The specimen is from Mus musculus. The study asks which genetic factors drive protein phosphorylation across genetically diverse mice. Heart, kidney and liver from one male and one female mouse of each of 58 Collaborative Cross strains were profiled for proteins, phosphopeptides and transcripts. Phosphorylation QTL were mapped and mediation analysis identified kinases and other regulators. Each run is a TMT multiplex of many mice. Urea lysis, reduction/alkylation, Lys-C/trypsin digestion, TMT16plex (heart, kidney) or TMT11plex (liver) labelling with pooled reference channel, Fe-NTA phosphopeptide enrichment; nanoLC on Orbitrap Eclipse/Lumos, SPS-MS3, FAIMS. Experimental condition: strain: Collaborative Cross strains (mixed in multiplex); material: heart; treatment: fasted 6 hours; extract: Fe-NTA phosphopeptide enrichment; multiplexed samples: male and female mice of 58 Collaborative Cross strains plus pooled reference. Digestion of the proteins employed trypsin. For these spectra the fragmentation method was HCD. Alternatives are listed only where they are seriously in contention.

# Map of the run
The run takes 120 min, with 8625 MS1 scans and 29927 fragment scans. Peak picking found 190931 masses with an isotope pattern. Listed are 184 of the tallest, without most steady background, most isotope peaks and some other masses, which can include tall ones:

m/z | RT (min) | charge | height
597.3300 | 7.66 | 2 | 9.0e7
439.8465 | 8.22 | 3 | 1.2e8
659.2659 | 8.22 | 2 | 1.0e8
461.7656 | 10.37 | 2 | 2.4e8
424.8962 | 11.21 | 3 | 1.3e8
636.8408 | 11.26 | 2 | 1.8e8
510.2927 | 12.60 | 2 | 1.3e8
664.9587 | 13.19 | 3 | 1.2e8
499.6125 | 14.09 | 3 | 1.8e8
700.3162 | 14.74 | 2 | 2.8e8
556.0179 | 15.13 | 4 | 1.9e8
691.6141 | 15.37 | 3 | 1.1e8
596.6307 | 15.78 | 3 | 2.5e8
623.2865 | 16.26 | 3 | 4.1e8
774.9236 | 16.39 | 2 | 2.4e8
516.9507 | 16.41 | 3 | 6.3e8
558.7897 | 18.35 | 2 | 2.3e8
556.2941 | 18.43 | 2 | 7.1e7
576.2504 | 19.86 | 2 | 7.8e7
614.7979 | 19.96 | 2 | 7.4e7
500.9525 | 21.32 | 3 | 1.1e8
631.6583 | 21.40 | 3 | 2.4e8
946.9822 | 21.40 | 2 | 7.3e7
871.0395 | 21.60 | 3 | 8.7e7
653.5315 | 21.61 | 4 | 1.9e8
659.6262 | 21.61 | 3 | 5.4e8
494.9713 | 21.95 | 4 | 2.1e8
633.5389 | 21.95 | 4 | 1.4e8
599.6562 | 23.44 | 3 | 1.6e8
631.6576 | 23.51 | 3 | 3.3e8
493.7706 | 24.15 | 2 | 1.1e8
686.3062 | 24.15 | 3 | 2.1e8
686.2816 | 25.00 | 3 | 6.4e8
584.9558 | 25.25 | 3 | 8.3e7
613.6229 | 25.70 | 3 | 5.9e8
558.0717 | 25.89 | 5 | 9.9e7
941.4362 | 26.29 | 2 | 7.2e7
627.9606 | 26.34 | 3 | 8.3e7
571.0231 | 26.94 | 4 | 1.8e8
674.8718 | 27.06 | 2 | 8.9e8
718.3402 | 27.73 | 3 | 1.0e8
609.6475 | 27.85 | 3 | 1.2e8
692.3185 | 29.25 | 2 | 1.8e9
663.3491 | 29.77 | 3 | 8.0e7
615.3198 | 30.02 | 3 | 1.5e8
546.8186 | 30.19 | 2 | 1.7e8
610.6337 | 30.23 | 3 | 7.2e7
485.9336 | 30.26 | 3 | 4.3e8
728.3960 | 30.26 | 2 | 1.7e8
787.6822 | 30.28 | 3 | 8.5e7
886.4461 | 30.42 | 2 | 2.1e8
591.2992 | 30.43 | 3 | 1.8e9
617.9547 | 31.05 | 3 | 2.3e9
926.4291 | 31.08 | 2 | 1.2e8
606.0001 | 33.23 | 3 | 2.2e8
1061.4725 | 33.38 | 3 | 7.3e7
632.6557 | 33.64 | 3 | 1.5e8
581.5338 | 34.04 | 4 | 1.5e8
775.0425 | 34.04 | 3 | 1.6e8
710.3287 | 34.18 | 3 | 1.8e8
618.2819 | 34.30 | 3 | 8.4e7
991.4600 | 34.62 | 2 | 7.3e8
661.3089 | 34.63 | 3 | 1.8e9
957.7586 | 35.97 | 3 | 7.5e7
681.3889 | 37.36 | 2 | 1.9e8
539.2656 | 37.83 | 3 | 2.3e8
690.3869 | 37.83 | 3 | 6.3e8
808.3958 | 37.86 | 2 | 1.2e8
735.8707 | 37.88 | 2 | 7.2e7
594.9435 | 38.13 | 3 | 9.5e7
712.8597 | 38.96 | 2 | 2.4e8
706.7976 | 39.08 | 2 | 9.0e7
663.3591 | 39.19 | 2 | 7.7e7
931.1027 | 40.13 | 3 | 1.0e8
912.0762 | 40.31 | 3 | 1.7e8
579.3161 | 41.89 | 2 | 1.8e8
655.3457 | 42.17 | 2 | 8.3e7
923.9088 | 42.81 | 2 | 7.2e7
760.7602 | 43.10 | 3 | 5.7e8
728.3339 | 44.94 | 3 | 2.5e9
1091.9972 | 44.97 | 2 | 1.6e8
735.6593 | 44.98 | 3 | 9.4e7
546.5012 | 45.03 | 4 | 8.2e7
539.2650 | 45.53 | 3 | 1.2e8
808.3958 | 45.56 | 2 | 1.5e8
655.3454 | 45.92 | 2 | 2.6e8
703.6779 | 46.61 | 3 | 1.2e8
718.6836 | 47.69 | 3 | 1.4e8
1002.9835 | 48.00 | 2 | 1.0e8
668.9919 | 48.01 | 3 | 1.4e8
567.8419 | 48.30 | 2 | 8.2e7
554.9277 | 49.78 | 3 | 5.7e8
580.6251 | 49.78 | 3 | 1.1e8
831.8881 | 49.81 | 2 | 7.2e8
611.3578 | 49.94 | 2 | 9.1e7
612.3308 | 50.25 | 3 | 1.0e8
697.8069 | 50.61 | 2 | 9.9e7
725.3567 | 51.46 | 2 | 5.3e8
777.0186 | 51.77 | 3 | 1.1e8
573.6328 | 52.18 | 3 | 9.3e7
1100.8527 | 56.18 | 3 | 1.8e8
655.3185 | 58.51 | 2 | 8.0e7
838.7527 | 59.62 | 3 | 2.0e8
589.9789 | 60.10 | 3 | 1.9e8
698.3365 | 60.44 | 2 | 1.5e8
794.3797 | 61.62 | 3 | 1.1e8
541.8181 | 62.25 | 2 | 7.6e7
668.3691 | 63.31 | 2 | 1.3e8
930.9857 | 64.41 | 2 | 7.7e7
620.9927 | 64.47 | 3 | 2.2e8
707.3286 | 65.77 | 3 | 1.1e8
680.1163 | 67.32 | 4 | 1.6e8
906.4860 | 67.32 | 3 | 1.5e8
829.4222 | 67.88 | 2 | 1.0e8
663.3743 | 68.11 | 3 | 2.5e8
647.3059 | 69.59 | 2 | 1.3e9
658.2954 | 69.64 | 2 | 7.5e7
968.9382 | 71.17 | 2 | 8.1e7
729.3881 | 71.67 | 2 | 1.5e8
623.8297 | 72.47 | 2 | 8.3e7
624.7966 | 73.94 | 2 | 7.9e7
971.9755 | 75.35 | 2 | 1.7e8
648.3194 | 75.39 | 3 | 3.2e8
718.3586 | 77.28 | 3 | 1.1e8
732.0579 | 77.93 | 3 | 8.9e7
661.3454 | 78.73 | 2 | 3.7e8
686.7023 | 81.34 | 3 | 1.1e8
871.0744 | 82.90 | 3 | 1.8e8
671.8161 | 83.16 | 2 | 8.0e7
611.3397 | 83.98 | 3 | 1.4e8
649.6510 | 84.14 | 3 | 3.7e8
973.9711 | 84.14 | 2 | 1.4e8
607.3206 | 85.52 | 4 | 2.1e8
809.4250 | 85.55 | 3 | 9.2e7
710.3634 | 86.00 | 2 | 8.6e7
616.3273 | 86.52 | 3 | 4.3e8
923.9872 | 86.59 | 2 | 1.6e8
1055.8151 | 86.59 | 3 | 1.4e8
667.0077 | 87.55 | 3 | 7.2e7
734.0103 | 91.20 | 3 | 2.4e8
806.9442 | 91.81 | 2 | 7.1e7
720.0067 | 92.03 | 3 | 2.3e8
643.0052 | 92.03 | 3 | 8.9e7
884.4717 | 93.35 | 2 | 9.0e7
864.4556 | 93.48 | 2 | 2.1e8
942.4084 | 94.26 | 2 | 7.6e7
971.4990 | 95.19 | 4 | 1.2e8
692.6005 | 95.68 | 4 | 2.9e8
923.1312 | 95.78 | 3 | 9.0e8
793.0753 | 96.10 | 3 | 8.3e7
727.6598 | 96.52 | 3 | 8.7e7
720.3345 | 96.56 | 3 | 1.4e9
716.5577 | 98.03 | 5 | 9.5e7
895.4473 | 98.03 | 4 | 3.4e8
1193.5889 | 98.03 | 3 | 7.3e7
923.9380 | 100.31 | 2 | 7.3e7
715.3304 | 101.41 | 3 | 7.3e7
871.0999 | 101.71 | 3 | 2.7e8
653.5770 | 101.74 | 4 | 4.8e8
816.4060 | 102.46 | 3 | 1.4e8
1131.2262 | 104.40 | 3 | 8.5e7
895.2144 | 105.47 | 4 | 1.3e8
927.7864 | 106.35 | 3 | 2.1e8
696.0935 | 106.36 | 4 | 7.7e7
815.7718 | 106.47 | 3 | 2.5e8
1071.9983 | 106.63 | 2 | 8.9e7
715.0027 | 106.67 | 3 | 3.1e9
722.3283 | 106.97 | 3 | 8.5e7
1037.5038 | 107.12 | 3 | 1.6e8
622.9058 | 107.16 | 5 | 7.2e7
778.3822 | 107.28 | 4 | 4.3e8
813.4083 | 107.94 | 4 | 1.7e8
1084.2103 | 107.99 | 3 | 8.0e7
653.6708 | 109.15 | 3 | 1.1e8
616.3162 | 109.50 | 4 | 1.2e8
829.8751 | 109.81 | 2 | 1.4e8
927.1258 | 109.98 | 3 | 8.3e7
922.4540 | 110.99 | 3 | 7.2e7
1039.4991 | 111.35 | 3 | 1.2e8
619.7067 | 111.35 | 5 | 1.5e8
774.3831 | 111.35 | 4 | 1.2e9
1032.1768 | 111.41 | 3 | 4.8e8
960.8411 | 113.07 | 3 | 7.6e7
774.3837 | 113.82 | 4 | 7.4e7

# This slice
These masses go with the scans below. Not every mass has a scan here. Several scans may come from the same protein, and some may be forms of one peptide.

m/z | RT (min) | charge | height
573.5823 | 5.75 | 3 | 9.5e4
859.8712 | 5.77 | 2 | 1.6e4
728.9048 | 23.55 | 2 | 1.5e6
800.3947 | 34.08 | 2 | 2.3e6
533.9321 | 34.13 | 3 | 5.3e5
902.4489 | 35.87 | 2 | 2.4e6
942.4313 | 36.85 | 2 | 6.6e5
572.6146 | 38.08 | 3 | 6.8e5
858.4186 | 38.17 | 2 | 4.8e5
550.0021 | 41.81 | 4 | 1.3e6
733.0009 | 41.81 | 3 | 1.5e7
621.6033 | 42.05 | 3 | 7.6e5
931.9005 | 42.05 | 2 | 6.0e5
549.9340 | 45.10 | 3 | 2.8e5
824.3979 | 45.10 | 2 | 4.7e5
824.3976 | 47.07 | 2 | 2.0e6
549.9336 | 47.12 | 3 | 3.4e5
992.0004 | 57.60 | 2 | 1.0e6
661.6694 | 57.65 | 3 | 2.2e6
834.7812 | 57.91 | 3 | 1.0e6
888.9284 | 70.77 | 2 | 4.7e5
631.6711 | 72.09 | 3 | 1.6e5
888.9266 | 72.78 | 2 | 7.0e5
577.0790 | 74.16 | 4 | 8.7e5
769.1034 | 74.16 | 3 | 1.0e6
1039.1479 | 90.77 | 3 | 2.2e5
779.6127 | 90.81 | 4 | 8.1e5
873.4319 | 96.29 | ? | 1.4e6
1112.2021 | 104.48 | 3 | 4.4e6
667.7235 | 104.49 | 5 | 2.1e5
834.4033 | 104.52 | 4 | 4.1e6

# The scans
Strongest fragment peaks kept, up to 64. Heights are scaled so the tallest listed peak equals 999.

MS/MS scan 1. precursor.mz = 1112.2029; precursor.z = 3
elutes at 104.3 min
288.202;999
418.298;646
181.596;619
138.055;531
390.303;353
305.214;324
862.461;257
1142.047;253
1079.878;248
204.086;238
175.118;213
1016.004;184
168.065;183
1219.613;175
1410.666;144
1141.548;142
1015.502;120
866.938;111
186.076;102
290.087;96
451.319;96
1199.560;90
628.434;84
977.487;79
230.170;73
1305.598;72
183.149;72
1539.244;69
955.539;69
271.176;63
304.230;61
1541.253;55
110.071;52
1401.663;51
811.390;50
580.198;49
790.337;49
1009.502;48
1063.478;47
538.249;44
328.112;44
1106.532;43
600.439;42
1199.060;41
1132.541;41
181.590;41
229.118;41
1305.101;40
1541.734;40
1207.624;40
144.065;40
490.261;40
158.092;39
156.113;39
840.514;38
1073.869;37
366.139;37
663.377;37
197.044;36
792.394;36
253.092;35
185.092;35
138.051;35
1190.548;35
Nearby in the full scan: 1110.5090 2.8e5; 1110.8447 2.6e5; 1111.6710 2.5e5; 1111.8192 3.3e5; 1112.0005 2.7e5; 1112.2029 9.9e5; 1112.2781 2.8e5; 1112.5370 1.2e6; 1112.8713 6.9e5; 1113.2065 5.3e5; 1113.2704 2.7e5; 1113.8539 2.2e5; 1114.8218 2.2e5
What it could be:
1. (+304.21)-LPLPDDHDLS(+79.97)DRELDLEDSTALSDLR [99%]
Peak identities: 175.118 y1 | 288.202 y2 | 490.261 y4 | 862.461 y8 | 977.487 y9 | 1106.532 y10 | 1219.613 y11 | 866.938 y15 2+ | 418.298 b1 | 628.434 b3 | 840.514 b5 | 955.539 b6 | 1207.624 b8 | 158.092 y1-NH3 | 271.176 y2-NH3 | 1015.502 y18-H3PO4 2+ | 1141.548 y20-H3PO4 2+ | 1199.060 y21-H3PO4 2+ | 1305.101 y23-H3PO4 2+ | 1009.502 b15-H3PO4 2+ | 390.303 a1 | 600.439 a3 | 229.118 DL internal | 253.092 DH internal | 328.112 PDD internal | 538.249 PLPDD internal | 580.198 PDDHD internal | 110.071 imm(H) | 305.214 intact tag | 1016.004 y18-H3PO4 2+ 13C | 1142.047 y20-H3PO4 2+ 13C | 1199.560 y21-H3PO4 2+ 13C | 1305.598 y23-H3PO4 2+ 13C

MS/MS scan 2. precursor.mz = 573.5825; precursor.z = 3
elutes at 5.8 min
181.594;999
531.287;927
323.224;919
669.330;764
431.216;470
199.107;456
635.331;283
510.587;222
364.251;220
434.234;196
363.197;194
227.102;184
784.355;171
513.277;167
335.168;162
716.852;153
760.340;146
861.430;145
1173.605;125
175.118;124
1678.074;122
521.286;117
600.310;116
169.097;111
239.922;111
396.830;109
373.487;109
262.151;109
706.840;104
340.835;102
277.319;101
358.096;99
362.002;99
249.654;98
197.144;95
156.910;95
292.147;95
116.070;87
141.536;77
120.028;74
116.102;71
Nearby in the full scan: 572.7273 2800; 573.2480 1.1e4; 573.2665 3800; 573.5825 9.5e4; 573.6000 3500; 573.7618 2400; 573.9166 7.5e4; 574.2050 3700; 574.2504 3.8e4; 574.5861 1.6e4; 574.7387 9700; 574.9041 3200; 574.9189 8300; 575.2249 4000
What it could be:
1. (+304.21)-PESQDC(+57.02)S(+79.97)PATSR [99%]
Peak identities: 175.118 y1 | 262.151 y2 | 363.197 y3 | 434.234 y4 | 531.287 y5 | 861.430 b5 | 513.277 y5-H2O | 600.310 y6-H3PO4 | 760.340 y7-H3PO4

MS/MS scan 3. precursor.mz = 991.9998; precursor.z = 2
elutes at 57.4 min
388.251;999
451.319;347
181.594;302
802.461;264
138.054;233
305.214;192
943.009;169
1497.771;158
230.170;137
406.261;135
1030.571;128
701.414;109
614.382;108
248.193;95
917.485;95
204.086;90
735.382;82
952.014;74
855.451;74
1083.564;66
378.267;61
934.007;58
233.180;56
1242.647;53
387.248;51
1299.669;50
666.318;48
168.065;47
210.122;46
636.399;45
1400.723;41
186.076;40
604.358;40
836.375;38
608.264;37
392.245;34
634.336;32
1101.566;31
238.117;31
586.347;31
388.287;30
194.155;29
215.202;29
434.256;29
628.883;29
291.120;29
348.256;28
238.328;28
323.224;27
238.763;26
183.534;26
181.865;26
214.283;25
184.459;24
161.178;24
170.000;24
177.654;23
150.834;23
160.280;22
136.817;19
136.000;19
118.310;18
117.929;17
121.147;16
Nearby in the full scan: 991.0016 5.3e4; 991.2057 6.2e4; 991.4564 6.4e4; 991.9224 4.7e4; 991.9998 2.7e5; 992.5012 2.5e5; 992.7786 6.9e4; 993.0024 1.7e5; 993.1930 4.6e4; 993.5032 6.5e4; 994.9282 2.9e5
What it could be:
1. (+304.21)-T(+79.97)PTGPDLDTSYK(+304.21) [99%]
Peak identities: 451.319 y1 | 614.382 y2 | 701.414 y3 | 802.461 y4 | 917.485 y5 | 1030.571 y6 | 1242.647 y8 | 1299.669 y9 | 1400.723 y10 | 1497.771 y11 | 586.347 b3-H3PO4 | 666.318 b3-H2O | 855.451 b6-H3PO4 | 1083.564 b8-H3PO4 | 943.009 parent-H3PO4 2+ | 305.214 intact tag

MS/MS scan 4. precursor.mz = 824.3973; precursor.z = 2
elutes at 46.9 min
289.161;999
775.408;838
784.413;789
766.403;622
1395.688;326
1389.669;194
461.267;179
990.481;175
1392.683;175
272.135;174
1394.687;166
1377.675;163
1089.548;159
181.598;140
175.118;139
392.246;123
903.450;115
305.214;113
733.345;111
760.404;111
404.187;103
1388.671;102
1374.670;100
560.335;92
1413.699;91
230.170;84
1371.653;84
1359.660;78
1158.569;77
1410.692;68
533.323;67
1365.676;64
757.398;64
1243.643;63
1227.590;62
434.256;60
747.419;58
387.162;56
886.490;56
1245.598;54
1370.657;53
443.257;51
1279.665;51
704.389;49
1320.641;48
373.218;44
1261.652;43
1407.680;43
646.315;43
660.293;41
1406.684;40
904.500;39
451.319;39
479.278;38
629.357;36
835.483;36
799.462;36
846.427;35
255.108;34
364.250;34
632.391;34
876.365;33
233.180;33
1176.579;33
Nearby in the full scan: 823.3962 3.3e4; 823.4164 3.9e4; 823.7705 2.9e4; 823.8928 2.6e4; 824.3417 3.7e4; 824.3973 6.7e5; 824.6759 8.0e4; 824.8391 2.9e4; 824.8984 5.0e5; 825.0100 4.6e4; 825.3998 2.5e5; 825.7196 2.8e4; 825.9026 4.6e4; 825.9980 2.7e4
What it could be:
1. (+304.21)-SS(+79.97)VSGISLEDNR [95%]
Peak identities: 175.118 y1 | 289.161 y2 | 404.187 y3 | 646.315 y5 | 733.345 y6 | 846.427 y7 | 903.450 y8 | 990.481 y9 | 1089.548 y10 | 392.246 b1 | 272.135 y2-NH3 | 387.162 y3-NH3 | 1158.569 y11-H3PO4 | 461.267 b2-H3PO4 | 560.335 b3-H3PO4 | 704.389 b5-H3PO4 | 904.500 b7-H3PO4 | 1261.652 b10-H3PO4 | 364.250 a1 | 775.408 parent-H3PO4 2+ | 305.214 intact tag

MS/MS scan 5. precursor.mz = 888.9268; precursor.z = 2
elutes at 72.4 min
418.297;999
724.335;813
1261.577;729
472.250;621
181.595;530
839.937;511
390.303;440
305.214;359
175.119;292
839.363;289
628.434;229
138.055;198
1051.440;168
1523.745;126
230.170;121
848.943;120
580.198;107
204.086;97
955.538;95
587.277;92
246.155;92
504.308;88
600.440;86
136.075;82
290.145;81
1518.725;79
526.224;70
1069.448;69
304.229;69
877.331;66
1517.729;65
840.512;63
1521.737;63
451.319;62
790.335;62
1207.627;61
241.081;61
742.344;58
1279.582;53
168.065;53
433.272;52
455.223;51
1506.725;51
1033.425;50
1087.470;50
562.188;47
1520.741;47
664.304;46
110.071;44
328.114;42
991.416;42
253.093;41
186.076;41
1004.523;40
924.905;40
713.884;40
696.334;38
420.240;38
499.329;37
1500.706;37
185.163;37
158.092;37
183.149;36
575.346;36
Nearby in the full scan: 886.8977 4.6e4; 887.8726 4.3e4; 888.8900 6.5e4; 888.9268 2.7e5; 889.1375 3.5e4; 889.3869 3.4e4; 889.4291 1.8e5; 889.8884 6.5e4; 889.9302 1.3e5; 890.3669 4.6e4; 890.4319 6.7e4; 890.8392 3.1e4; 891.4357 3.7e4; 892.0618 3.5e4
Against scan 1, the neutral mass is about 1557.75 Da lighter. Recurring here: scan 1's b1, b3, b5, b6, b8 and y1.
What it could be:
1. (+304.21)-LPLPDDHDLS(+79.97)DR [99%]
Peak identities: 175.119 y1 | 290.145 y2 | 418.297 b1 | 628.434 b3 | 840.512 b5 | 955.538 b6 | 1207.627 b8 | 158.092 y1-NH3 | 472.250 y4-H3PO4 | 587.277 y5-H3PO4 | 724.335 y6-H3PO4 | 839.363 y7-H3PO4 | 1051.440 y9-H3PO4 | 526.224 y9-H3PO4 2+ | 1261.577 y11-H3PO4 | 390.303 a1 | 600.440 a3 | 839.937 parent-H3PO4 2+ | 253.093 DH internal | 328.114 PDD internal | 580.198 PDDHD internal | 110.071 imm(H) | 305.214 intact tag

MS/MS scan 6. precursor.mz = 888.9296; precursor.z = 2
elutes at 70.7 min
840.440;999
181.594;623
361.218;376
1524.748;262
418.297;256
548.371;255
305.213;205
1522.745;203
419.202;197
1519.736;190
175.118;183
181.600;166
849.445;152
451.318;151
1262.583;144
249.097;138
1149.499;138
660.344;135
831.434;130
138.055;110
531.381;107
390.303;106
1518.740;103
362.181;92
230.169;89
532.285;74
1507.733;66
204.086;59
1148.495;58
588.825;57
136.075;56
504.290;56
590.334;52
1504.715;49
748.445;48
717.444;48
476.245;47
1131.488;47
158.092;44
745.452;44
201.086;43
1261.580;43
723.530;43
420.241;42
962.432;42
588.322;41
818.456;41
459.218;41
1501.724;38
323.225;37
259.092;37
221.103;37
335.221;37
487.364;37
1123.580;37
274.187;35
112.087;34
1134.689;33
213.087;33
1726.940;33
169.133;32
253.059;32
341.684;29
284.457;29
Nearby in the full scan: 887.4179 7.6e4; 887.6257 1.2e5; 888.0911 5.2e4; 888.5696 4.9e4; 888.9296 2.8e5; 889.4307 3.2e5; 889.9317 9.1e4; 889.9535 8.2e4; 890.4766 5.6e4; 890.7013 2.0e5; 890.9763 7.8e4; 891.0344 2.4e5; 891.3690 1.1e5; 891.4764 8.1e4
What it could be:
1. (+304.21)-LLGEC(+57.02)S(+79.97)GSIDSVR [65%]
2. (+304.21)-LLGEC(+57.02)SGS(+79.97)IDSVR [30%]
Peak identities, assuming the first: 175.118 y1 | 274.187 y2 | 361.218 y3 | 476.245 y4 | 418.297 b1 | 531.381 b2 | 717.444 b4 | 158.092 y1-NH3 | 459.218 y4-NH3 | 962.432 y9-H3PO4 | 1148.495 y11-H3PO4 | 1261.580 y12-H3PO4 | 390.303 a1 | 112.087 imm(R-NH3) | 305.213 intact tag

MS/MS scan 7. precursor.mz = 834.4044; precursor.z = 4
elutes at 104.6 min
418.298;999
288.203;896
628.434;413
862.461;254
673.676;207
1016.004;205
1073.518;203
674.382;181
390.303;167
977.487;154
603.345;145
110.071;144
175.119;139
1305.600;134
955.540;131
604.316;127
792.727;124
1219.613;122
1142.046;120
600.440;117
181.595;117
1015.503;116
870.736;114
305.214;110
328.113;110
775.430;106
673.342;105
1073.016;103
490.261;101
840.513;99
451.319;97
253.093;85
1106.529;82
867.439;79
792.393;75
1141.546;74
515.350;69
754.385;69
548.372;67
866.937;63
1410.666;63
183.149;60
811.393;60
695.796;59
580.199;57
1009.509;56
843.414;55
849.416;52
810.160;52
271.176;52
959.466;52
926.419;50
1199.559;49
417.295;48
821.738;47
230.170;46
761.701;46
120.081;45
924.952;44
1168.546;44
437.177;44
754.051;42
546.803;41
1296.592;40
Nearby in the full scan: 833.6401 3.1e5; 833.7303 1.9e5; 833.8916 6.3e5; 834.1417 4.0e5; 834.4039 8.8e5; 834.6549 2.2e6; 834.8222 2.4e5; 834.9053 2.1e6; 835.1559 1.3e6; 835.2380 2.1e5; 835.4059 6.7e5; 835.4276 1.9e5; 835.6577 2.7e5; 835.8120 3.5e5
Same neutral mass as scan 1, in a different charge state and at about the same time. Recurring here: that scan's y1, y2, y4, y8, y9, y10, y11 and y15 2+.
What it could be:
1. (+304.21)-LPLPDDHDLS(+79.97)DRELDLEDSTALSDLR [99%]
Peak identities: 175.119 y1 | 288.203 y2 | 490.261 y4 | 603.345 y5 | 674.382 y6 | 775.430 y7 | 862.461 y8 | 977.487 y9 | 1106.529 y10 | 1219.613 y11 | 866.937 y15 2+ | 418.298 b1 | 515.350 b2 | 628.434 b3 | 840.513 b5 | 955.540 b6 | 546.803 b7 2+ | 604.316 b8 2+ | 271.176 y2-NH3 | 1015.503 y18-H3PO4 2+ | 1073.016 y19-H3PO4 2+ | 1141.546 y20-H3PO4 2+ | 1009.509 b15-H3PO4 2+ | 390.303 a1 | 600.440 a3 | 253.093 DH internal | 328.113 PDD internal | 580.199 PDDHD internal | 110.071 imm(H) | 305.214 intact tag | 867.439 y15 2+ 13C | 1016.004 y18-H3PO4 2+ 13C | 1073.518 y19-H3PO4 2+ 13C | 1142.046 y20-H3PO4 2+ 13C

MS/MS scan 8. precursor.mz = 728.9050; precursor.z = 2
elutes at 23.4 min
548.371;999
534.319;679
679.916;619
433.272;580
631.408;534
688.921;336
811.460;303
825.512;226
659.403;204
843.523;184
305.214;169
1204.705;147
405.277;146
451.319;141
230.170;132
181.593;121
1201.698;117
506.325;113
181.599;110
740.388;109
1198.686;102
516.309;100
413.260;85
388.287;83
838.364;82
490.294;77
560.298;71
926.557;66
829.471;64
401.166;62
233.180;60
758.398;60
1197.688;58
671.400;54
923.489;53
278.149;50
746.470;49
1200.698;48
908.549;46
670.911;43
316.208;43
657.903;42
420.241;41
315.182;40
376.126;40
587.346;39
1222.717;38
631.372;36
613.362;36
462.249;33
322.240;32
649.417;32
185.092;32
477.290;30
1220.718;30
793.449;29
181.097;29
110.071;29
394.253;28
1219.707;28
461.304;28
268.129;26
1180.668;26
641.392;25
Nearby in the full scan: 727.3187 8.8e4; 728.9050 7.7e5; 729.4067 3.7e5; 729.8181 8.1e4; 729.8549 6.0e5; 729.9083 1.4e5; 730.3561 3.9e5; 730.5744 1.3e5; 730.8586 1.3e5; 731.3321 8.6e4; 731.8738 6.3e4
What it could be:
1. (+304.21)-QTPPPT(+79.97)K(+304.21) [50%]
2. (+304.21)-QTPPT(+79.97)PK(+304.21) [15%]
Peak identities, assuming the first: 451.319 y1 | 923.489 y5 | 462.249 y5 2+ | 433.272 b1 | 534.319 b2 | 631.372 b3 | 631.408 y3-H3PO4 | 825.512 y5-H3PO4 | 413.260 y5-H3PO4 2+ | 926.557 y6-H3PO4 | 516.309 b2-H2O | 613.362 b3-H2O | 405.277 a1 | 506.325 a2 | 679.916 parent-H3PO4 2+ | 376.126 PPT(+79.97) internal | 305.214 intact tag

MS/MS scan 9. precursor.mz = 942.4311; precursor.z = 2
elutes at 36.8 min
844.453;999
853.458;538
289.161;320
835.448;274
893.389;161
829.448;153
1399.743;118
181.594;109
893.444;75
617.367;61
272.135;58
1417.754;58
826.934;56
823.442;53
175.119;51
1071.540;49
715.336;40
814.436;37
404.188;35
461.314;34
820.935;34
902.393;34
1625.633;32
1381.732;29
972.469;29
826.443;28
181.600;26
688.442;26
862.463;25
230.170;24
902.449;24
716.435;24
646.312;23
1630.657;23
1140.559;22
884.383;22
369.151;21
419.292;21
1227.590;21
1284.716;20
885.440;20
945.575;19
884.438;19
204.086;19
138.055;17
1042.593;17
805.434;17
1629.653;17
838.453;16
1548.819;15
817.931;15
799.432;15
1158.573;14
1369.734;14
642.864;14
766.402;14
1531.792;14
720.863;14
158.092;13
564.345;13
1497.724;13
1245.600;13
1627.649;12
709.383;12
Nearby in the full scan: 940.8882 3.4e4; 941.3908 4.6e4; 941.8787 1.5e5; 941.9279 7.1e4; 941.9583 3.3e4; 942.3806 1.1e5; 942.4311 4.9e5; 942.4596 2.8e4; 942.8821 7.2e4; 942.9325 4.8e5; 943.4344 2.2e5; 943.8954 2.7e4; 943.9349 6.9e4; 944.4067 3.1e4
Compared with scan 4, this peptide measures about 236.07 Da heavier. Shared peaks include scan 4's y1, y2, y3 and y5.
What it could be:
1. (+304.21)-RS(+79.97)SVSGIS(+79.97)LEDNR [70%]
2. (+304.21)-RS(+79.97)SVS(+79.97)GISLEDNR [20%]
Peak identities, assuming the first: 175.119 y1 | 289.161 y2 | 404.188 y3 | 646.312 y5 | 461.314 b1 | 1071.540 b7 | 158.092 y1-NH3 | 272.135 y2-NH3 | 885.440 y8-H3PO4 | 972.469 y9-H3PO4 | 1158.573 y11-H3PO4 | 617.367 b3-H3PO4 | 716.435 b4-H3PO4 | 1497.724 b11-H3PO4 | 893.444 parent-H3PO4 2+

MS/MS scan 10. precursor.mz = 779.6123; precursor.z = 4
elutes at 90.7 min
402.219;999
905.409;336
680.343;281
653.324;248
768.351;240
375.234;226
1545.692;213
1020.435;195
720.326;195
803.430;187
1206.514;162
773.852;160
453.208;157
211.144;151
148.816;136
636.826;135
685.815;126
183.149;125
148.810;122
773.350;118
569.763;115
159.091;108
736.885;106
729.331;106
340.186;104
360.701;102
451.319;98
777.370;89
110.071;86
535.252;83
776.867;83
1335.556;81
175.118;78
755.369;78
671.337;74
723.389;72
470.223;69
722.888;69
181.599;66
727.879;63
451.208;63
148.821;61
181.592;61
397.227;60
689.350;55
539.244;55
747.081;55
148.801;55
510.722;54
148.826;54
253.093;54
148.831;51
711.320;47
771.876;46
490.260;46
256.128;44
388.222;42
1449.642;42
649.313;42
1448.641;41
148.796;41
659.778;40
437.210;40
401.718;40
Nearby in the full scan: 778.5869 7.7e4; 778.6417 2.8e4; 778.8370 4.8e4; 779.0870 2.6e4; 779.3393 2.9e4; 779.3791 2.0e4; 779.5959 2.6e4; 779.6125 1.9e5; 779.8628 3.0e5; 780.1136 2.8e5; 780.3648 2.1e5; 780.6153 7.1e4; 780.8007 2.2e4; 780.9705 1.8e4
What it could be:
1. (+304.21)-SGRDT(+79.97)PASVDSIPLEWDHDYDLSR [95%]
Peak identities: 175.118 y1 | 375.234 y3 | 490.260 y4 | 653.324 y5 | 768.351 y6 | 905.409 y7 | 453.208 y7 2+ | 1020.435 y8 | 510.722 y8 2+ | 1206.514 y9 | 1335.556 y10 | 1448.641 y11 | 1545.692 y12 | 773.350 y12 2+ | 360.701 b4 2+ | 451.208 b5 2+ | 535.252 b7 2+ | 685.815 b10 2+ | 729.331 b11 2+ | 803.430 b5-H3PO4 | 402.219 b5-H3PO4 2+ | 569.763 b8-H2O 2+ | 636.826 b10-H3PO4 2+ | 680.343 b11-H3PO4 2+ | 720.326 b11-H2O 2+ | 736.885 b12-H3PO4 2+ | 776.867 b12-H2O 2+ | 183.149 IP-CO internal | 211.144 IP internal | 253.093 DH internal | 256.128 PAS internal | 340.186 PLE internal | 470.223 PASVD internal | 110.071 imm(H) | 159.091 imm(W) | 773.852 y12 2+ 13C | 777.370 b12-H2O 2+ 13C | 1449.642 y11 13C

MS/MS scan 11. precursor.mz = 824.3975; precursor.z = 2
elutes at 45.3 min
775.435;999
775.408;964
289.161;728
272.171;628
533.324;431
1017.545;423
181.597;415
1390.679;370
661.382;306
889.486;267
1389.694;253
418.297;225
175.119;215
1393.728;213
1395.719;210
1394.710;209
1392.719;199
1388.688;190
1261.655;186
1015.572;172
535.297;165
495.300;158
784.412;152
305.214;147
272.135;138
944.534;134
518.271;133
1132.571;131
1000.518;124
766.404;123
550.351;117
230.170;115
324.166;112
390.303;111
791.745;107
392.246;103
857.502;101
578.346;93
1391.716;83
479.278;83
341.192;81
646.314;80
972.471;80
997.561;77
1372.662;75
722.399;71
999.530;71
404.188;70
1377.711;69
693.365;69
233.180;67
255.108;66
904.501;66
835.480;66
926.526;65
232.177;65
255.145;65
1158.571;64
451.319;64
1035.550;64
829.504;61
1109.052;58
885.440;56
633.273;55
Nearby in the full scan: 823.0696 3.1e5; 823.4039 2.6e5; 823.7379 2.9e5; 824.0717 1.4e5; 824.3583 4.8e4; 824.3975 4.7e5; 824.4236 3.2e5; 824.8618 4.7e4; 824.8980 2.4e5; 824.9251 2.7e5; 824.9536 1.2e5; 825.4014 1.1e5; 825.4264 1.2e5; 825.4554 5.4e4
Same precursor as scan 4, but 2 min earlier. A modification may sit on another residue here, which would move the fragments between the two sites. Shared peaks include scan 4's b1, y1, y2, y3 and y5.
What it could be:
1. (+304.21)-SSVSGIS(+79.97)LEDNR [99%]
Peak identities: 175.119 y1 | 289.161 y2 | 404.188 y3 | 646.314 y5 | 392.246 b1 | 479.278 b2 | 578.346 b3 | 722.399 b5 | 835.480 b6 | 272.135 y2-NH3 | 885.440 y8-H3PO4 | 972.471 y9-H3PO4 | 1158.571 y11-H3PO4 | 904.501 b7-H3PO4 | 1261.655 b10-H3PO4 | 550.351 a3 | 775.408 parent-H3PO4 2+ | 305.214 intact tag

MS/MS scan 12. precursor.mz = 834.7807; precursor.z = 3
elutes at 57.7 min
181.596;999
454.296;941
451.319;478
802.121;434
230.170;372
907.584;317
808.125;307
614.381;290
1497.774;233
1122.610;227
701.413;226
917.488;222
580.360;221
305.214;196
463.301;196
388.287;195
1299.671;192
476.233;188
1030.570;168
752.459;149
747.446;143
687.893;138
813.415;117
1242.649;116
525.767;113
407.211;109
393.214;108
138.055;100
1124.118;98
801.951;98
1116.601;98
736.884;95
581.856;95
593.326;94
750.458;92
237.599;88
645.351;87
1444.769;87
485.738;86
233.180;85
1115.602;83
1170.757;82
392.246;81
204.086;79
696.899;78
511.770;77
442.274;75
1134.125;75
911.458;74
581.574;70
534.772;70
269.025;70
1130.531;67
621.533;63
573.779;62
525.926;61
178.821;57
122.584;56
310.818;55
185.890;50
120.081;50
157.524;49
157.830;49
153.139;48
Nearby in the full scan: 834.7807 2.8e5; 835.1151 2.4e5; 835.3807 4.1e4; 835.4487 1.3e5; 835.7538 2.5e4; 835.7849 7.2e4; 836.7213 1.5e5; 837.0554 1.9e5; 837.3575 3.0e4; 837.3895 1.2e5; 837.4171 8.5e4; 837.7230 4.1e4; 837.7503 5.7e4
Compared with scan 3, this peptide measures about 519.34 Da heavier. The peaks in common include that scan's y1, y2, y3, y5, y6, y8, y9 and y11.
What it could be:
1. (+304.21)-SK(+304.21)T(+79.97)PTGPDLDTSYK(+304.21) [98%]
Peak identities: 451.319 y1 | 614.381 y2 | 701.413 y3 | 917.488 y5 | 1030.570 y6 | 1242.649 y8 | 1299.671 y9 | 1497.774 y11 | 392.246 b1 | 736.884 b8 2+ | 907.584 b3-H3PO4 | 454.296 b3-H3PO4 2+ | 593.326 b5-H2O 2+ | 581.856 b6-H3PO4 2+ | 687.893 b8-H3PO4 2+ | 801.951 b10-H3PO4 2+ | 802.121 parent-H3PO4 3+ | 305.214 intact tag

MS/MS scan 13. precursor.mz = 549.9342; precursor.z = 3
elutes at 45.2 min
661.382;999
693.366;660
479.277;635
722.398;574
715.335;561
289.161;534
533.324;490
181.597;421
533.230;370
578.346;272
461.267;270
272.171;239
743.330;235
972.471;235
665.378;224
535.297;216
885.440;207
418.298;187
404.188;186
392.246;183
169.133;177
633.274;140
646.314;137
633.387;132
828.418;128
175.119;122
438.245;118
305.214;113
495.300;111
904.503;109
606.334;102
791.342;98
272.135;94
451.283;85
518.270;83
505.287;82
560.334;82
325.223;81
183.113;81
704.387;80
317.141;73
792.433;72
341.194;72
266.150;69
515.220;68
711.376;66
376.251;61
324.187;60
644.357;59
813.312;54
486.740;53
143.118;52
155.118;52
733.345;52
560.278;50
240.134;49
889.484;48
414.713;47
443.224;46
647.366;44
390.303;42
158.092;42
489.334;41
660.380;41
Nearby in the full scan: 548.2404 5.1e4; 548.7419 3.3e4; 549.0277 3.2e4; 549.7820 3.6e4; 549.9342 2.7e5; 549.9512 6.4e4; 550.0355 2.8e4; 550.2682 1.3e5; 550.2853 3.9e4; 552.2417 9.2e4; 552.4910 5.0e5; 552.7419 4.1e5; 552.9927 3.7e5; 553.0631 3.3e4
The same neutral mass as scan 11, in a different charge state and at about the same time. The peaks in common include scan 11's b1, b2, b3, b5, y1, y2, y3 and y5.
What it could be:
1. (+304.21)-SSVSGIS(+79.97)LEDNR [99%]
Peak identities: 175.119 y1 | 289.161 y2 | 404.188 y3 | 533.230 y4 | 646.314 y5 | 813.312 y6 | 392.246 b1 | 479.277 b2 | 578.346 b3 | 665.378 b4 | 722.398 b5 | 158.092 y1-NH3 | 272.135 y2-NH3 | 515.220 y4-H2O | 715.335 y6-H3PO4 | 828.418 y7-H3PO4 | 414.713 y7-H3PO4 2+ | 885.440 y8-H3PO4 | 443.224 y8-H3PO4 2+ | 972.471 y9-H3PO4 | 486.740 y9-H3PO4 2+ | 461.267 b2-H2O | 560.334 b3-H2O | 647.366 b4-H2O | 704.387 b5-H2O | 904.503 b7-H3PO4 | 451.283 a2 | 305.214 intact tag

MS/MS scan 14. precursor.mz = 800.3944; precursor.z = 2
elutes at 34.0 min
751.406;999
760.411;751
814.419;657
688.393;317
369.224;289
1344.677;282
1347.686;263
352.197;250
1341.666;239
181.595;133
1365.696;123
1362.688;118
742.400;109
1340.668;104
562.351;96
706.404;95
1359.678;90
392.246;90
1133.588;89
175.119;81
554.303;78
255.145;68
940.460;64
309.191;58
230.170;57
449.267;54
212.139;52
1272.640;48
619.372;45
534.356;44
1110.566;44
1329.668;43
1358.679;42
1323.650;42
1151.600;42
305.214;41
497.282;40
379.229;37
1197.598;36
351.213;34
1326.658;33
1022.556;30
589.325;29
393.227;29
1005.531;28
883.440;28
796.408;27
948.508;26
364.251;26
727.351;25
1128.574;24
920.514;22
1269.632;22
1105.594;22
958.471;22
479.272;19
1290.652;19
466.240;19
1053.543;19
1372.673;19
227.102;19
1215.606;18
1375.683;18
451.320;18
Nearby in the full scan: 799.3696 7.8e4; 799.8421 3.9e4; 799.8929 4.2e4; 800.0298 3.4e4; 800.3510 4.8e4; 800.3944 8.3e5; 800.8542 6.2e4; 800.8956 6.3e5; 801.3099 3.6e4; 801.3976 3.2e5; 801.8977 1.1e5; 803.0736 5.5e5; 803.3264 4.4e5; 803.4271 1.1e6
What it could be:
1. (+304.21)-SGLGS(+79.97)PYGQPPR [99%]
Peak identities: 175.119 y1 | 369.224 y3 | 497.282 y4 | 554.303 y5 | 814.419 y7 | 392.246 b1 | 449.267 b2 | 562.351 b3 | 619.372 b4 | 255.145 y2-NH3 | 351.213 y3-H2O | 352.197 y3-NH3 | 479.272 y4-H2O | 940.460 y9-H3PO4 | 1053.543 y10-H3PO4 | 1110.566 y11-H3PO4 | 688.393 b5-H3PO4 | 948.508 b7-H3PO4 | 1005.531 b8-H3PO4 | 1133.588 b9-H3PO4 | 364.251 a1 | 534.356 a3 | 751.406 parent-H3PO4 2+ | 305.214 intact tag

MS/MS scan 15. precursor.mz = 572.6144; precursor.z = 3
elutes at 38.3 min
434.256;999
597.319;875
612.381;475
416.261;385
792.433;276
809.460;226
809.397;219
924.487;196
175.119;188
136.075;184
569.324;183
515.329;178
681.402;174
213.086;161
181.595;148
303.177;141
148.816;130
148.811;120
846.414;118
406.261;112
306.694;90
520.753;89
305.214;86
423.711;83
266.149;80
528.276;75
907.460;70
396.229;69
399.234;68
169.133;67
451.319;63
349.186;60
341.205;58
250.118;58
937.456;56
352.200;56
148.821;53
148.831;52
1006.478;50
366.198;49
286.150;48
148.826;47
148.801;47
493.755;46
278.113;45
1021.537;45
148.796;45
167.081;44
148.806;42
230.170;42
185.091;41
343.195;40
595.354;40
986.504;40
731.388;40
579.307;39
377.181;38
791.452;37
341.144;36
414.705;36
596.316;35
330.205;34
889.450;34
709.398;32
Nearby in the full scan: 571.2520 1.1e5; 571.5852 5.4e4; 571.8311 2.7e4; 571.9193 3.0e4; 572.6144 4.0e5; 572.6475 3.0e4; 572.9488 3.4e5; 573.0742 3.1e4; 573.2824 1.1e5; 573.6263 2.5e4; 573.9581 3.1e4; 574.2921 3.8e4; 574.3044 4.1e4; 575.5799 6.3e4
What it could be:
1. (+304.21)-EYPDQS(+79.97)PVLQR [99%]
Peak identities: 175.119 y1 | 303.177 y2 | 416.261 y3 | 515.329 y4 | 612.381 y5 | 306.694 y5 2+ | 434.256 b1 | 597.319 b2 | 809.397 b4 | 937.456 b5 | 286.150 y2-NH3 | 399.234 y3-NH3 | 595.354 y5-NH3 | 681.402 y6-H3PO4 | 341.205 y6-H3PO4 2+ | 809.460 y7-H3PO4 | 924.487 y8-H3PO4 | 1021.537 y9-H3PO4 | 579.307 b2-H2O | 1006.478 b6-H3PO4 | 406.261 a1 | 569.324 a2 | 185.091 PD-CO internal | 213.086 PD internal | 341.144 PDQ internal | 136.075 imm(Y) | 305.214 intact tag

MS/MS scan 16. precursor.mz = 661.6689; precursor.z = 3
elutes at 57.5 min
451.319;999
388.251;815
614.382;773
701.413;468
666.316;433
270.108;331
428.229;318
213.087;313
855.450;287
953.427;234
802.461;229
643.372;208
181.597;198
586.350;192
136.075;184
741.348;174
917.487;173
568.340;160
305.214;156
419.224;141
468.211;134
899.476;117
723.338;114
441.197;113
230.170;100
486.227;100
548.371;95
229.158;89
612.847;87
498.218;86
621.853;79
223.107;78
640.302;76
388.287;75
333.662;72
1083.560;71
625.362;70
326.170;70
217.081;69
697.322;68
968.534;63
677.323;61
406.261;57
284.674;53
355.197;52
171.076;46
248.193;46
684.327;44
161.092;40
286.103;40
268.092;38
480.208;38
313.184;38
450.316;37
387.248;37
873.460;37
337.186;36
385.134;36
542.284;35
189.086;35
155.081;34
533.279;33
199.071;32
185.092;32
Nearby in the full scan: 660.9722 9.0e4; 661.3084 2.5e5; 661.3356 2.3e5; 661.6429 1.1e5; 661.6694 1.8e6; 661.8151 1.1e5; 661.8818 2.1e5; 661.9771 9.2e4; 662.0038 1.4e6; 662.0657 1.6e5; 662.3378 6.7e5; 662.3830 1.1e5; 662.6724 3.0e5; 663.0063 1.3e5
Same neutral mass as scan 3, in a different charge state and at about the same time. The peaks in common include that scan's y1, y2, y3, y4 and y5.
What it could be:
1. (+304.21)-T(+79.97)PTGPDLDTSYK(+304.21) [99%]
Peak identities: 451.319 y1 | 614.382 y2 | 701.413 y3 | 802.461 y4 | 917.487 y5 | 486.227 b1 | 684.327 b3 | 741.348 b4 | 953.427 b6 | 899.476 y5-H2O | 586.350 b3-H3PO4 | 666.316 b3-H2O | 643.372 b4-H3PO4 | 723.338 b4-H2O | 855.450 b6-H3PO4 | 968.534 b7-H3PO4 | 1083.560 b8-H3PO4 | 155.081 GP internal | 161.092 TS-CO internal | 171.076 TS-H2O internal | 185.092 PD-CO internal | 189.086 TS internal | 199.071 DT-H2O internal | 213.087 PD internal | 217.081 DT internal | 270.108 GPD internal | 326.170 PDL internal | 441.197 PDLD internal | 468.211 PTGPD internal | 136.075 imm(Y) | 305.214 intact tag

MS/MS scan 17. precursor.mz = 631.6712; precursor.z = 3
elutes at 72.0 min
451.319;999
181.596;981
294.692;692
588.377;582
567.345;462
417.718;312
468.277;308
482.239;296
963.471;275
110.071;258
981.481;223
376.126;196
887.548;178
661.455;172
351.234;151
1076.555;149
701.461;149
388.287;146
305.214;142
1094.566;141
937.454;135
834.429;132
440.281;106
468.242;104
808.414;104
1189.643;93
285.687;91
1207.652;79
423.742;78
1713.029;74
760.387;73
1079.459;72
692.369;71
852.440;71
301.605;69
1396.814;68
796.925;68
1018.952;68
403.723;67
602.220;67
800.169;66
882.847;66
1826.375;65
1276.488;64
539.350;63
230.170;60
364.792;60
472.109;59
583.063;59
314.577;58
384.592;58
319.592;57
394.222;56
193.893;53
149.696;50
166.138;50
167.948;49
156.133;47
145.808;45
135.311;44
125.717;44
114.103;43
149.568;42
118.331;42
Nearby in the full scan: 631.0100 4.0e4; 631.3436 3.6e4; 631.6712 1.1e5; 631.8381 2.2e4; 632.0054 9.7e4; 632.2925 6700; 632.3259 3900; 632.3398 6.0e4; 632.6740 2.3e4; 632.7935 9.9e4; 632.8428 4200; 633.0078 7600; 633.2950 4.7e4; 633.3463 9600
What it could be:
1. (+304.21)-YVTS(+79.97)DELLHK(+304.21) [85%]
2. (+304.21)-YVT(+79.97)SDELLHK(+304.21) [15%]
Peak identities, assuming the first: 451.319 y1 | 588.377 y2 | 294.692 y2 2+ | 701.461 y3 | 351.234 y3 2+ | 468.277 b1 | 567.345 b2 | 1079.459 b6 | 852.440 b5-H3PO4 | 981.481 b6-H3PO4 | 1094.566 b7-H3PO4 | 1207.652 b8-H3PO4 | 440.281 a1 | 539.350 a2 | 110.071 imm(H) | 305.214 intact tag

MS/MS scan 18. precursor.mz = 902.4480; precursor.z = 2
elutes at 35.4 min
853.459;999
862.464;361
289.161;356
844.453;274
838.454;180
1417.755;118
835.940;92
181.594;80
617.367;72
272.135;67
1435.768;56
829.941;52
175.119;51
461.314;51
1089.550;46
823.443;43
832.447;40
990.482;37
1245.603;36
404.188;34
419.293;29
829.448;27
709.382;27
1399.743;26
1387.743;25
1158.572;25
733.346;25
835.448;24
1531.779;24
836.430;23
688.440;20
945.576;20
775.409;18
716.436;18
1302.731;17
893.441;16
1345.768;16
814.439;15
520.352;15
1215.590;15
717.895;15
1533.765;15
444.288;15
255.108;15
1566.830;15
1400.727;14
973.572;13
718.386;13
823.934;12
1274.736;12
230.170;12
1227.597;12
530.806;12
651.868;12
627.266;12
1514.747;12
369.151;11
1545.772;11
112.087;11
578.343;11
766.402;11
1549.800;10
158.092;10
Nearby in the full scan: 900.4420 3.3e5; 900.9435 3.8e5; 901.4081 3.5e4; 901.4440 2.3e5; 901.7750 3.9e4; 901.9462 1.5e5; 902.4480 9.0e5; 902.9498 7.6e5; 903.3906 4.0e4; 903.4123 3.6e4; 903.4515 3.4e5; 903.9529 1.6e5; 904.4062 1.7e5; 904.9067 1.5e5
Against scan 13, the neutral mass is about 156.10 Da heavier. The peaks in common include that scan's y1, y2 and y3.
What it could be:
1. (+304.21)-RSS(+79.97)VSGISLEDNR [70%]
2. (+304.21)-RS(+79.97)SVSGISLEDNR [30%]
Peak identities, assuming the first: 175.119 y1 | 289.161 y2 | 404.188 y3 | 733.346 y6 | 990.482 y9 | 1089.550 y10 | 461.314 b1 | 1158.572 b8 | 158.092 y1-NH3 | 272.135 y2-NH3 | 1245.603 y12-H3PO4 | 617.367 b3-H3PO4 | 716.436 b4-H3PO4 | 973.572 b7-H3PO4 | 530.806 b8-H3PO4 2+ | 1302.731 b10-H3PO4 | 651.868 b10-H3PO4 2+ | 1417.755 b11-H3PO4 | 709.382 b11-H3PO4 2+ | 766.402 b12-H3PO4 2+ | 520.352 a2 | 853.459 parent-H3PO4 2+ | 893.441 parent-H2O 2+ | 112.087 imm(R-NH3)

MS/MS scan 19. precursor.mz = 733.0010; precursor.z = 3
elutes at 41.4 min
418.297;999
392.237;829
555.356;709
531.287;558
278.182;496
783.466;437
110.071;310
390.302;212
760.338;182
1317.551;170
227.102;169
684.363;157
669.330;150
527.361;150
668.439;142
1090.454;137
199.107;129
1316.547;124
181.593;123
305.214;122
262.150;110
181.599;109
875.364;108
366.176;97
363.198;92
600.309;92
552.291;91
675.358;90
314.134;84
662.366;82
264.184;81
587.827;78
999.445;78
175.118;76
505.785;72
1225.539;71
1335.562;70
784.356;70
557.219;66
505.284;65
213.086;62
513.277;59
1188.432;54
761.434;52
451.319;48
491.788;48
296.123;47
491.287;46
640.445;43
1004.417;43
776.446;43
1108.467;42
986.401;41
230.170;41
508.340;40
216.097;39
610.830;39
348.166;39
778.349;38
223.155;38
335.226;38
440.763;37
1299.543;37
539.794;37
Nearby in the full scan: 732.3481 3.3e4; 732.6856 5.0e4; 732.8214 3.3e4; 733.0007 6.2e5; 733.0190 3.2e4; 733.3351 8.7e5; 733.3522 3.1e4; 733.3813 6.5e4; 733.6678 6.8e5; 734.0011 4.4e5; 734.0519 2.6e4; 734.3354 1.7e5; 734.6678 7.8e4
Against scan 2, the neutral mass is about 478.26 Da heavier. The peaks in common include scan 2's y1, y2, y3 and y5.
What it could be:
1. (+304.21)-IHIDPESQDC(+57.02)S(+79.97)PATSR [95%]
Peak identities: 175.118 y1 | 262.150 y2 | 363.198 y3 | 531.287 y5 | 1188.432 y10 | 418.297 b1 | 555.356 b2 | 278.182 b2 2+ | 668.439 b3 | 783.466 b4 | 392.237 b4 2+ | 440.763 b5 2+ | 505.284 b6 2+ | 513.277 y5-H2O | 600.309 y6-H3PO4 | 760.338 y7-H3PO4 | 875.364 y8-H3PO4 | 1090.454 y10-H3PO4 | 1316.547 y12-H3PO4 | 539.794 b7-H2O 2+ | 390.302 a1 | 527.361 a2 | 640.445 a3 | 199.107 PE-CO internal | 213.086 DP internal | 216.097 SQ internal | 227.102 PE internal | 296.123 PES-H2O internal | 314.134 PES internal | 366.176 HID internal | 557.219 PESQD internal | 110.071 imm(H) | 305.214 intact tag | 505.785 b6 2+ 13C | 1317.551 y12-H3PO4 13C

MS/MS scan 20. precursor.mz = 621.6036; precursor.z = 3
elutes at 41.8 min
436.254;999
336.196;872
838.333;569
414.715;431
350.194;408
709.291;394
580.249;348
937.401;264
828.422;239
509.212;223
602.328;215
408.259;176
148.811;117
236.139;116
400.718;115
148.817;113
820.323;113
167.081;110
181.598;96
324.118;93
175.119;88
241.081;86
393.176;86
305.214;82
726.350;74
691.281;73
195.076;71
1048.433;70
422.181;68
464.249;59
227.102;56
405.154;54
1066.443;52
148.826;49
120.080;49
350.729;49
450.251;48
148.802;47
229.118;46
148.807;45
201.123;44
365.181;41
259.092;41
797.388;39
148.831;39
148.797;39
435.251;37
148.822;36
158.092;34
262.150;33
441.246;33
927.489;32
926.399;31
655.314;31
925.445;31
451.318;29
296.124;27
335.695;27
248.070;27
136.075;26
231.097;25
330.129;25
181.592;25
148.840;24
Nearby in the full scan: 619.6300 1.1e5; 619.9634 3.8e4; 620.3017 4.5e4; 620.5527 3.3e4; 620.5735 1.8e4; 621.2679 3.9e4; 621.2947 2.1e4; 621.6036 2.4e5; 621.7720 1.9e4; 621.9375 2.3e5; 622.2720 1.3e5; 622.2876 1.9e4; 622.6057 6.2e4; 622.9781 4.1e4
What it could be:
1. (+304.21)-MPS(+79.97)PEVEEASC(+57.02)SR [99%]
Peak identities: 175.119 y1 | 262.150 y2 | 422.181 y3 | 509.212 y4 | 580.249 y5 | 709.291 y6 | 838.333 y7 | 937.401 y8 | 1066.443 y9 | 436.254 b1 | 926.399 b5 | 158.092 y1-NH3 | 405.154 y3-NH3 | 691.281 y6-H2O | 820.323 y7-H2O | 1048.433 y9-H2O | 602.328 b3-H3PO4 | 828.422 b5-H3PO4 | 927.489 b6-H3PO4 | 408.259 a1 | 201.123 EV-CO internal | 227.102 PE internal | 229.118 EV internal | 231.097 EE-CO internal | 241.081 EE-H2O internal | 248.070 SC(+57.02) internal | 259.092 EE internal | 330.129 EEA internal | 305.214 intact tag

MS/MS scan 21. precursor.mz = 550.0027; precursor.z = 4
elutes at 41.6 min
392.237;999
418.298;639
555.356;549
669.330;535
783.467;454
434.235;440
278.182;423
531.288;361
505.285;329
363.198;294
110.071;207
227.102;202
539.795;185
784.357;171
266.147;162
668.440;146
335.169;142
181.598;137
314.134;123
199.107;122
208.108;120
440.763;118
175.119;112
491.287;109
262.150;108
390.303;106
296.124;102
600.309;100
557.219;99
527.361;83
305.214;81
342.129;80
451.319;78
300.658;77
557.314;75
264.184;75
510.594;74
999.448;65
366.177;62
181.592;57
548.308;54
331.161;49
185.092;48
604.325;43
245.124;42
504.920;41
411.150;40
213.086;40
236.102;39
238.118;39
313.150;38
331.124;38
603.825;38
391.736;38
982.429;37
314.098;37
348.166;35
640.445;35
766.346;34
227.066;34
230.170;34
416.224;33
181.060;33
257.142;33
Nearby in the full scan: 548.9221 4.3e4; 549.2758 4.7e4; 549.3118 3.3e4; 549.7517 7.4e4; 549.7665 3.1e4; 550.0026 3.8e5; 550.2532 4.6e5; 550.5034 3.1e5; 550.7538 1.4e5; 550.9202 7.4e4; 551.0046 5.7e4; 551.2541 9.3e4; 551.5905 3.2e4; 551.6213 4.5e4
Same neutral mass as scan 19, at another charge and at about the same time. The peaks in common include scan 19's b4, b4 2+, b5 2+, b6 2+, y1, y2, y3 and y5.
What it could be:
1. (+304.21)-IHIDPESQDC(+57.02)S(+79.97)PATSR [85%]
2. (+304.21)-IHIDPES(+79.97)QDC(+57.02)SPATSR [15%]
Peak identities, assuming the first: 175.119 y1 | 262.150 y2 | 363.198 y3 | 434.235 y4 | 531.288 y5 | 266.147 y5 2+ | 418.298 b1 | 555.356 b2 | 278.182 b2 2+ | 668.440 b3 | 783.467 b4 | 392.237 b4 2+ | 440.763 b5 2+ | 505.285 b6 2+ | 245.124 y2-NH3 | 416.224 y4-H2O | 257.142 y5-H2O 2+ | 600.309 y6-H3PO4 | 300.658 y6-H3PO4 2+ | 539.795 b7-H2O 2+ | 603.825 b8-H2O 2+ | 390.303 a1 | 527.361 a2 | 640.445 a3 | 185.092 DP-CO internal | 199.107 PE-CO internal | 213.086 DP internal | 227.102 PE internal | 296.124 PES-H2O internal | 314.134 PES internal | 331.124 SQD internal | 342.129 DPE internal | 366.177 HID internal | 557.219 PESQD internal | 110.071 imm(H) | 305.214 intact tag | 604.325 b8-H2O 2+ 13C

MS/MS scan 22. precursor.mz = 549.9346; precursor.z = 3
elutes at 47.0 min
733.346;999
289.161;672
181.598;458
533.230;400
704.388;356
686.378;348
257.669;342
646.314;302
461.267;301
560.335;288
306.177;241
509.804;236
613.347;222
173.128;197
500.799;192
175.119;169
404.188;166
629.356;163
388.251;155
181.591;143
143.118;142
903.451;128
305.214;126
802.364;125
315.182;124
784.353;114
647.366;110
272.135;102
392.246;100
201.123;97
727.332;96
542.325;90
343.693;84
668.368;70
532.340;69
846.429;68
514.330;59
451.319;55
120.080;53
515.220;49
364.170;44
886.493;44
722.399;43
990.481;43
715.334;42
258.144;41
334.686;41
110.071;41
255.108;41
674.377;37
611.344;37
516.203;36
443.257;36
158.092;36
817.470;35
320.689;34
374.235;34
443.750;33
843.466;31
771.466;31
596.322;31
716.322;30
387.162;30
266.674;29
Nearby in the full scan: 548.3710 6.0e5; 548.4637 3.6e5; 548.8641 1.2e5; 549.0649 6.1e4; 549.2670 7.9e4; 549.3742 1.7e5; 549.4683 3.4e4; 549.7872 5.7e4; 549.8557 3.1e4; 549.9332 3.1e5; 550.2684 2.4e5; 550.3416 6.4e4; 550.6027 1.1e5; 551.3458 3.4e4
The same precursor as scan 13, but 2 min later. A modification may sit on another residue here, which would move the fragments between the two sites. The peaks in common include scan 13's b1, y1, y2, y3, y4 and y5.
What it could be:
1. (+304.21)-SS(+79.97)VSGISLEDNR [95%]
Peak identities: 175.119 y1 | 289.161 y2 | 404.188 y3 | 533.230 y4 | 646.314 y5 | 733.346 y6 | 846.429 y7 | 903.451 y8 | 990.481 y9 | 392.246 b1 | 802.364 b5 | 158.092 y1-NH3 | 272.135 y2-NH3 | 387.162 y3-NH3 | 515.220 y4-H2O | 516.203 y4-NH3 | 715.334 y6-H2O | 716.322 y6-NH3 | 461.267 b2-H3PO4 | 560.335 b3-H3PO4 | 647.366 b4-H3PO4 | 727.332 b4-H2O | 704.388 b5-H3PO4 | 784.353 b5-H2O | 817.470 b6-H3PO4 | 173.128 IS-CO internal | 201.123 IS internal | 258.144 SGI internal | 305.214 intact tag

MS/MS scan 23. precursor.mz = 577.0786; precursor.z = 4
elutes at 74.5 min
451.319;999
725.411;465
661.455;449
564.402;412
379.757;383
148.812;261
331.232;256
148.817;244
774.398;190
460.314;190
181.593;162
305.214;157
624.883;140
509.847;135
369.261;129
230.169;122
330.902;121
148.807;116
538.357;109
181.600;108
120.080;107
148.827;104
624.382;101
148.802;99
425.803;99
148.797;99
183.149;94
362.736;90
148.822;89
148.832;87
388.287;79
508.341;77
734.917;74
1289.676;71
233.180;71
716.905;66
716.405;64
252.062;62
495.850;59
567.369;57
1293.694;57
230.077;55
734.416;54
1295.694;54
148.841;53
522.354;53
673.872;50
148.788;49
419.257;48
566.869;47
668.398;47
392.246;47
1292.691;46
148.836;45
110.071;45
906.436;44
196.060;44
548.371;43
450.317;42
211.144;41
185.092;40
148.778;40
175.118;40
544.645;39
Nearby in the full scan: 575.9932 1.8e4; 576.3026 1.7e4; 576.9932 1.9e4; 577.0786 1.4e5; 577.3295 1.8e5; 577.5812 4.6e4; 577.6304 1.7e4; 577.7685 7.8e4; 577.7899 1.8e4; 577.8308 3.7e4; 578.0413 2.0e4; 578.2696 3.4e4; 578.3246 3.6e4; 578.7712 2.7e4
What it could be:
1. (+304.21)-K(+304.21)LS(+79.97)VGGDSDPPLK(+304.21) [99%]
Peak identities: 451.319 y1 | 564.402 y2 | 661.455 y3 | 331.232 y3 2+ | 379.757 y4 2+ | 369.261 b1 2+ | 425.803 b2 2+ | 774.398 b9 2+ | 460.314 b3-H3PO4 2+ | 509.847 b4-H3PO4 2+ | 538.357 b5-H3PO4 2+ | 566.869 b6-H3PO4 2+ | 624.382 b7-H3PO4 2+ | 725.411 b9-H3PO4 2+ | 183.149 PL-CO internal | 211.144 PL internal | 230.077 GGD internal | 305.214 intact tag | 567.369 b6-H3PO4 2+ 13C | 624.883 b7-H3PO4 2+ 13C

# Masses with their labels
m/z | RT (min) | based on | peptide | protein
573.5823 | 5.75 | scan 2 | (+304.21)-PESQDC(+57.02)S(+79.97)PATSR | Pdlim4
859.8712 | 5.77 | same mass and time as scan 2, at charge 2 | (+304.21)-PESQDC(+57.02)S(+79.97)PATSR | Pdlim4
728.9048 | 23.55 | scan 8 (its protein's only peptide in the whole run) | (+304.21)-QTPPPT(+79.97)K(+304.21) (uncertain) | Mmp17, if the peptide is right (rests on one peptide)
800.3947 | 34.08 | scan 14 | (+304.21)-SGLGS(+79.97)PYGQPPR | Pdlim4
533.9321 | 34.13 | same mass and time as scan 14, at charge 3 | (+304.21)-SGLGS(+79.97)PYGQPPR | Pdlim4
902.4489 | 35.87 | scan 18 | (+304.21)-RSS(+79.97)VSGISLEDNR (site uncertain) | Pdlim4
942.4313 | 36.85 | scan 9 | (+304.21)-RS(+79.97)SVSGIS(+79.97)LEDNR (site uncertain) | Pdlim4
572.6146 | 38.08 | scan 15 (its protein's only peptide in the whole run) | (+304.21)-EYPDQS(+79.97)PVLQR | Ripk1 (rests on one peptide)
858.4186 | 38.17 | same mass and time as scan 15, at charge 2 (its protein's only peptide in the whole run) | (+304.21)-EYPDQS(+79.97)PVLQR | Ripk1 (rests on one peptide)
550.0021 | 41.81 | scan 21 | (+304.21)-IHIDPESQDC(+57.02)S(+79.97)PATSR (site uncertain) | Pdlim4
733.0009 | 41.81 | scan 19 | (+304.21)-IHIDPESQDC(+57.02)S(+79.97)PATSR | Pdlim4
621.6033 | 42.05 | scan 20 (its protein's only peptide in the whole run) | (+304.21)-MPS(+79.97)PEVEEASC(+57.02)SR | Uimc1 (rests on one peptide)
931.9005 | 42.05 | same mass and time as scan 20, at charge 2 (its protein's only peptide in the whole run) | (+304.21)-MPS(+79.97)PEVEEASC(+57.02)SR | Uimc1 (rests on one peptide)
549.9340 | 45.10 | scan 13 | (+304.21)-SSVSGIS(+79.97)LEDNR | Pdlim4
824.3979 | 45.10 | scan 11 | (+304.21)-SSVSGIS(+79.97)LEDNR | Pdlim4
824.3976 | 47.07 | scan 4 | (+304.21)-SS(+79.97)VSGISLEDNR | Pdlim4
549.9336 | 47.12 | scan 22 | (+304.21)-SS(+79.97)VSGISLEDNR | Pdlim4
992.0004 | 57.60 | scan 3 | (+304.21)-T(+79.97)PTGPDLDTSYK(+304.21) | Syne1 (or a close relative)
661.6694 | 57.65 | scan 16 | (+304.21)-T(+79.97)PTGPDLDTSYK(+304.21) | Syne1 (or a close relative)
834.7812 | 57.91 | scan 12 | (+304.21)-SK(+304.21)T(+79.97)PTGPDLDTSYK(+304.21) | Syne1 (or a close relative)
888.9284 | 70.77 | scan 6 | (+304.21)-LLGEC(+57.02)S(+79.97)GSIDSVR (site uncertain) | Syne1 (or a close relative)
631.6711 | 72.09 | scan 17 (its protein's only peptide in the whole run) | (+304.21)-YVTS(+79.97)DELLHK(+304.21) (site uncertain) | Prickle2 (rests on one peptide)
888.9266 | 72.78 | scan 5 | (+304.21)-LPLPDDHDLS(+79.97)DR | Syne1 (or a close relative)
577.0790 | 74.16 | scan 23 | (+304.21)-K(+304.21)LS(+79.97)VGGDSDPPLK(+304.21) | Zc3h11a
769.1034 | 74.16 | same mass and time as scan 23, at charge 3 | (+304.21)-K(+304.21)LS(+79.97)VGGDSDPPLK(+304.21) | Zc3h11a
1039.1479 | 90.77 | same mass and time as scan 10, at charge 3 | (+304.21)-SGRDT(+79.97)PASVDSIPLEWDHDYDLSR | Syne1 (or a close relative)
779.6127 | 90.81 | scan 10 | (+304.21)-SGRDT(+79.97)PASVDSIPLEWDHDYDLSR | Syne1 (or a close relative)
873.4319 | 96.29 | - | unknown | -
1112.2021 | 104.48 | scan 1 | (+304.21)-LPLPDDHDLS(+79.97)DRELDLEDSTALSDLR | Syne1 (or a close relative)
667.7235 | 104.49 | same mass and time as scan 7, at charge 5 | (+304.21)-LPLPDDHDLS(+79.97)DRELDLEDSTALSDLR | Syne1 (or a close relative)
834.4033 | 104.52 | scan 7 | (+304.21)-LPLPDDHDLS(+79.97)DRELDLEDSTALSDLR | Syne1 (or a close relative)

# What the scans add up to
- Scans 1, 3, 5, 6, 7, 10, 12 and 16: 6 peptides of Isoform 2 of Nesprin-1 (Syne1, Q6ZWR6-2). These scans cover residues 368-393, 424-447, 534-547 and 552-564 of its 972 residues. Each could also come from a close relative.
- Scans 2, 4, 9, 11, 13, 14, 18, 19, 21 and 22: 5 peptides of PDZ and LIM domain protein 4 (Pdlim4, P70271). These scans cover residues 101-141 of its 330 residues.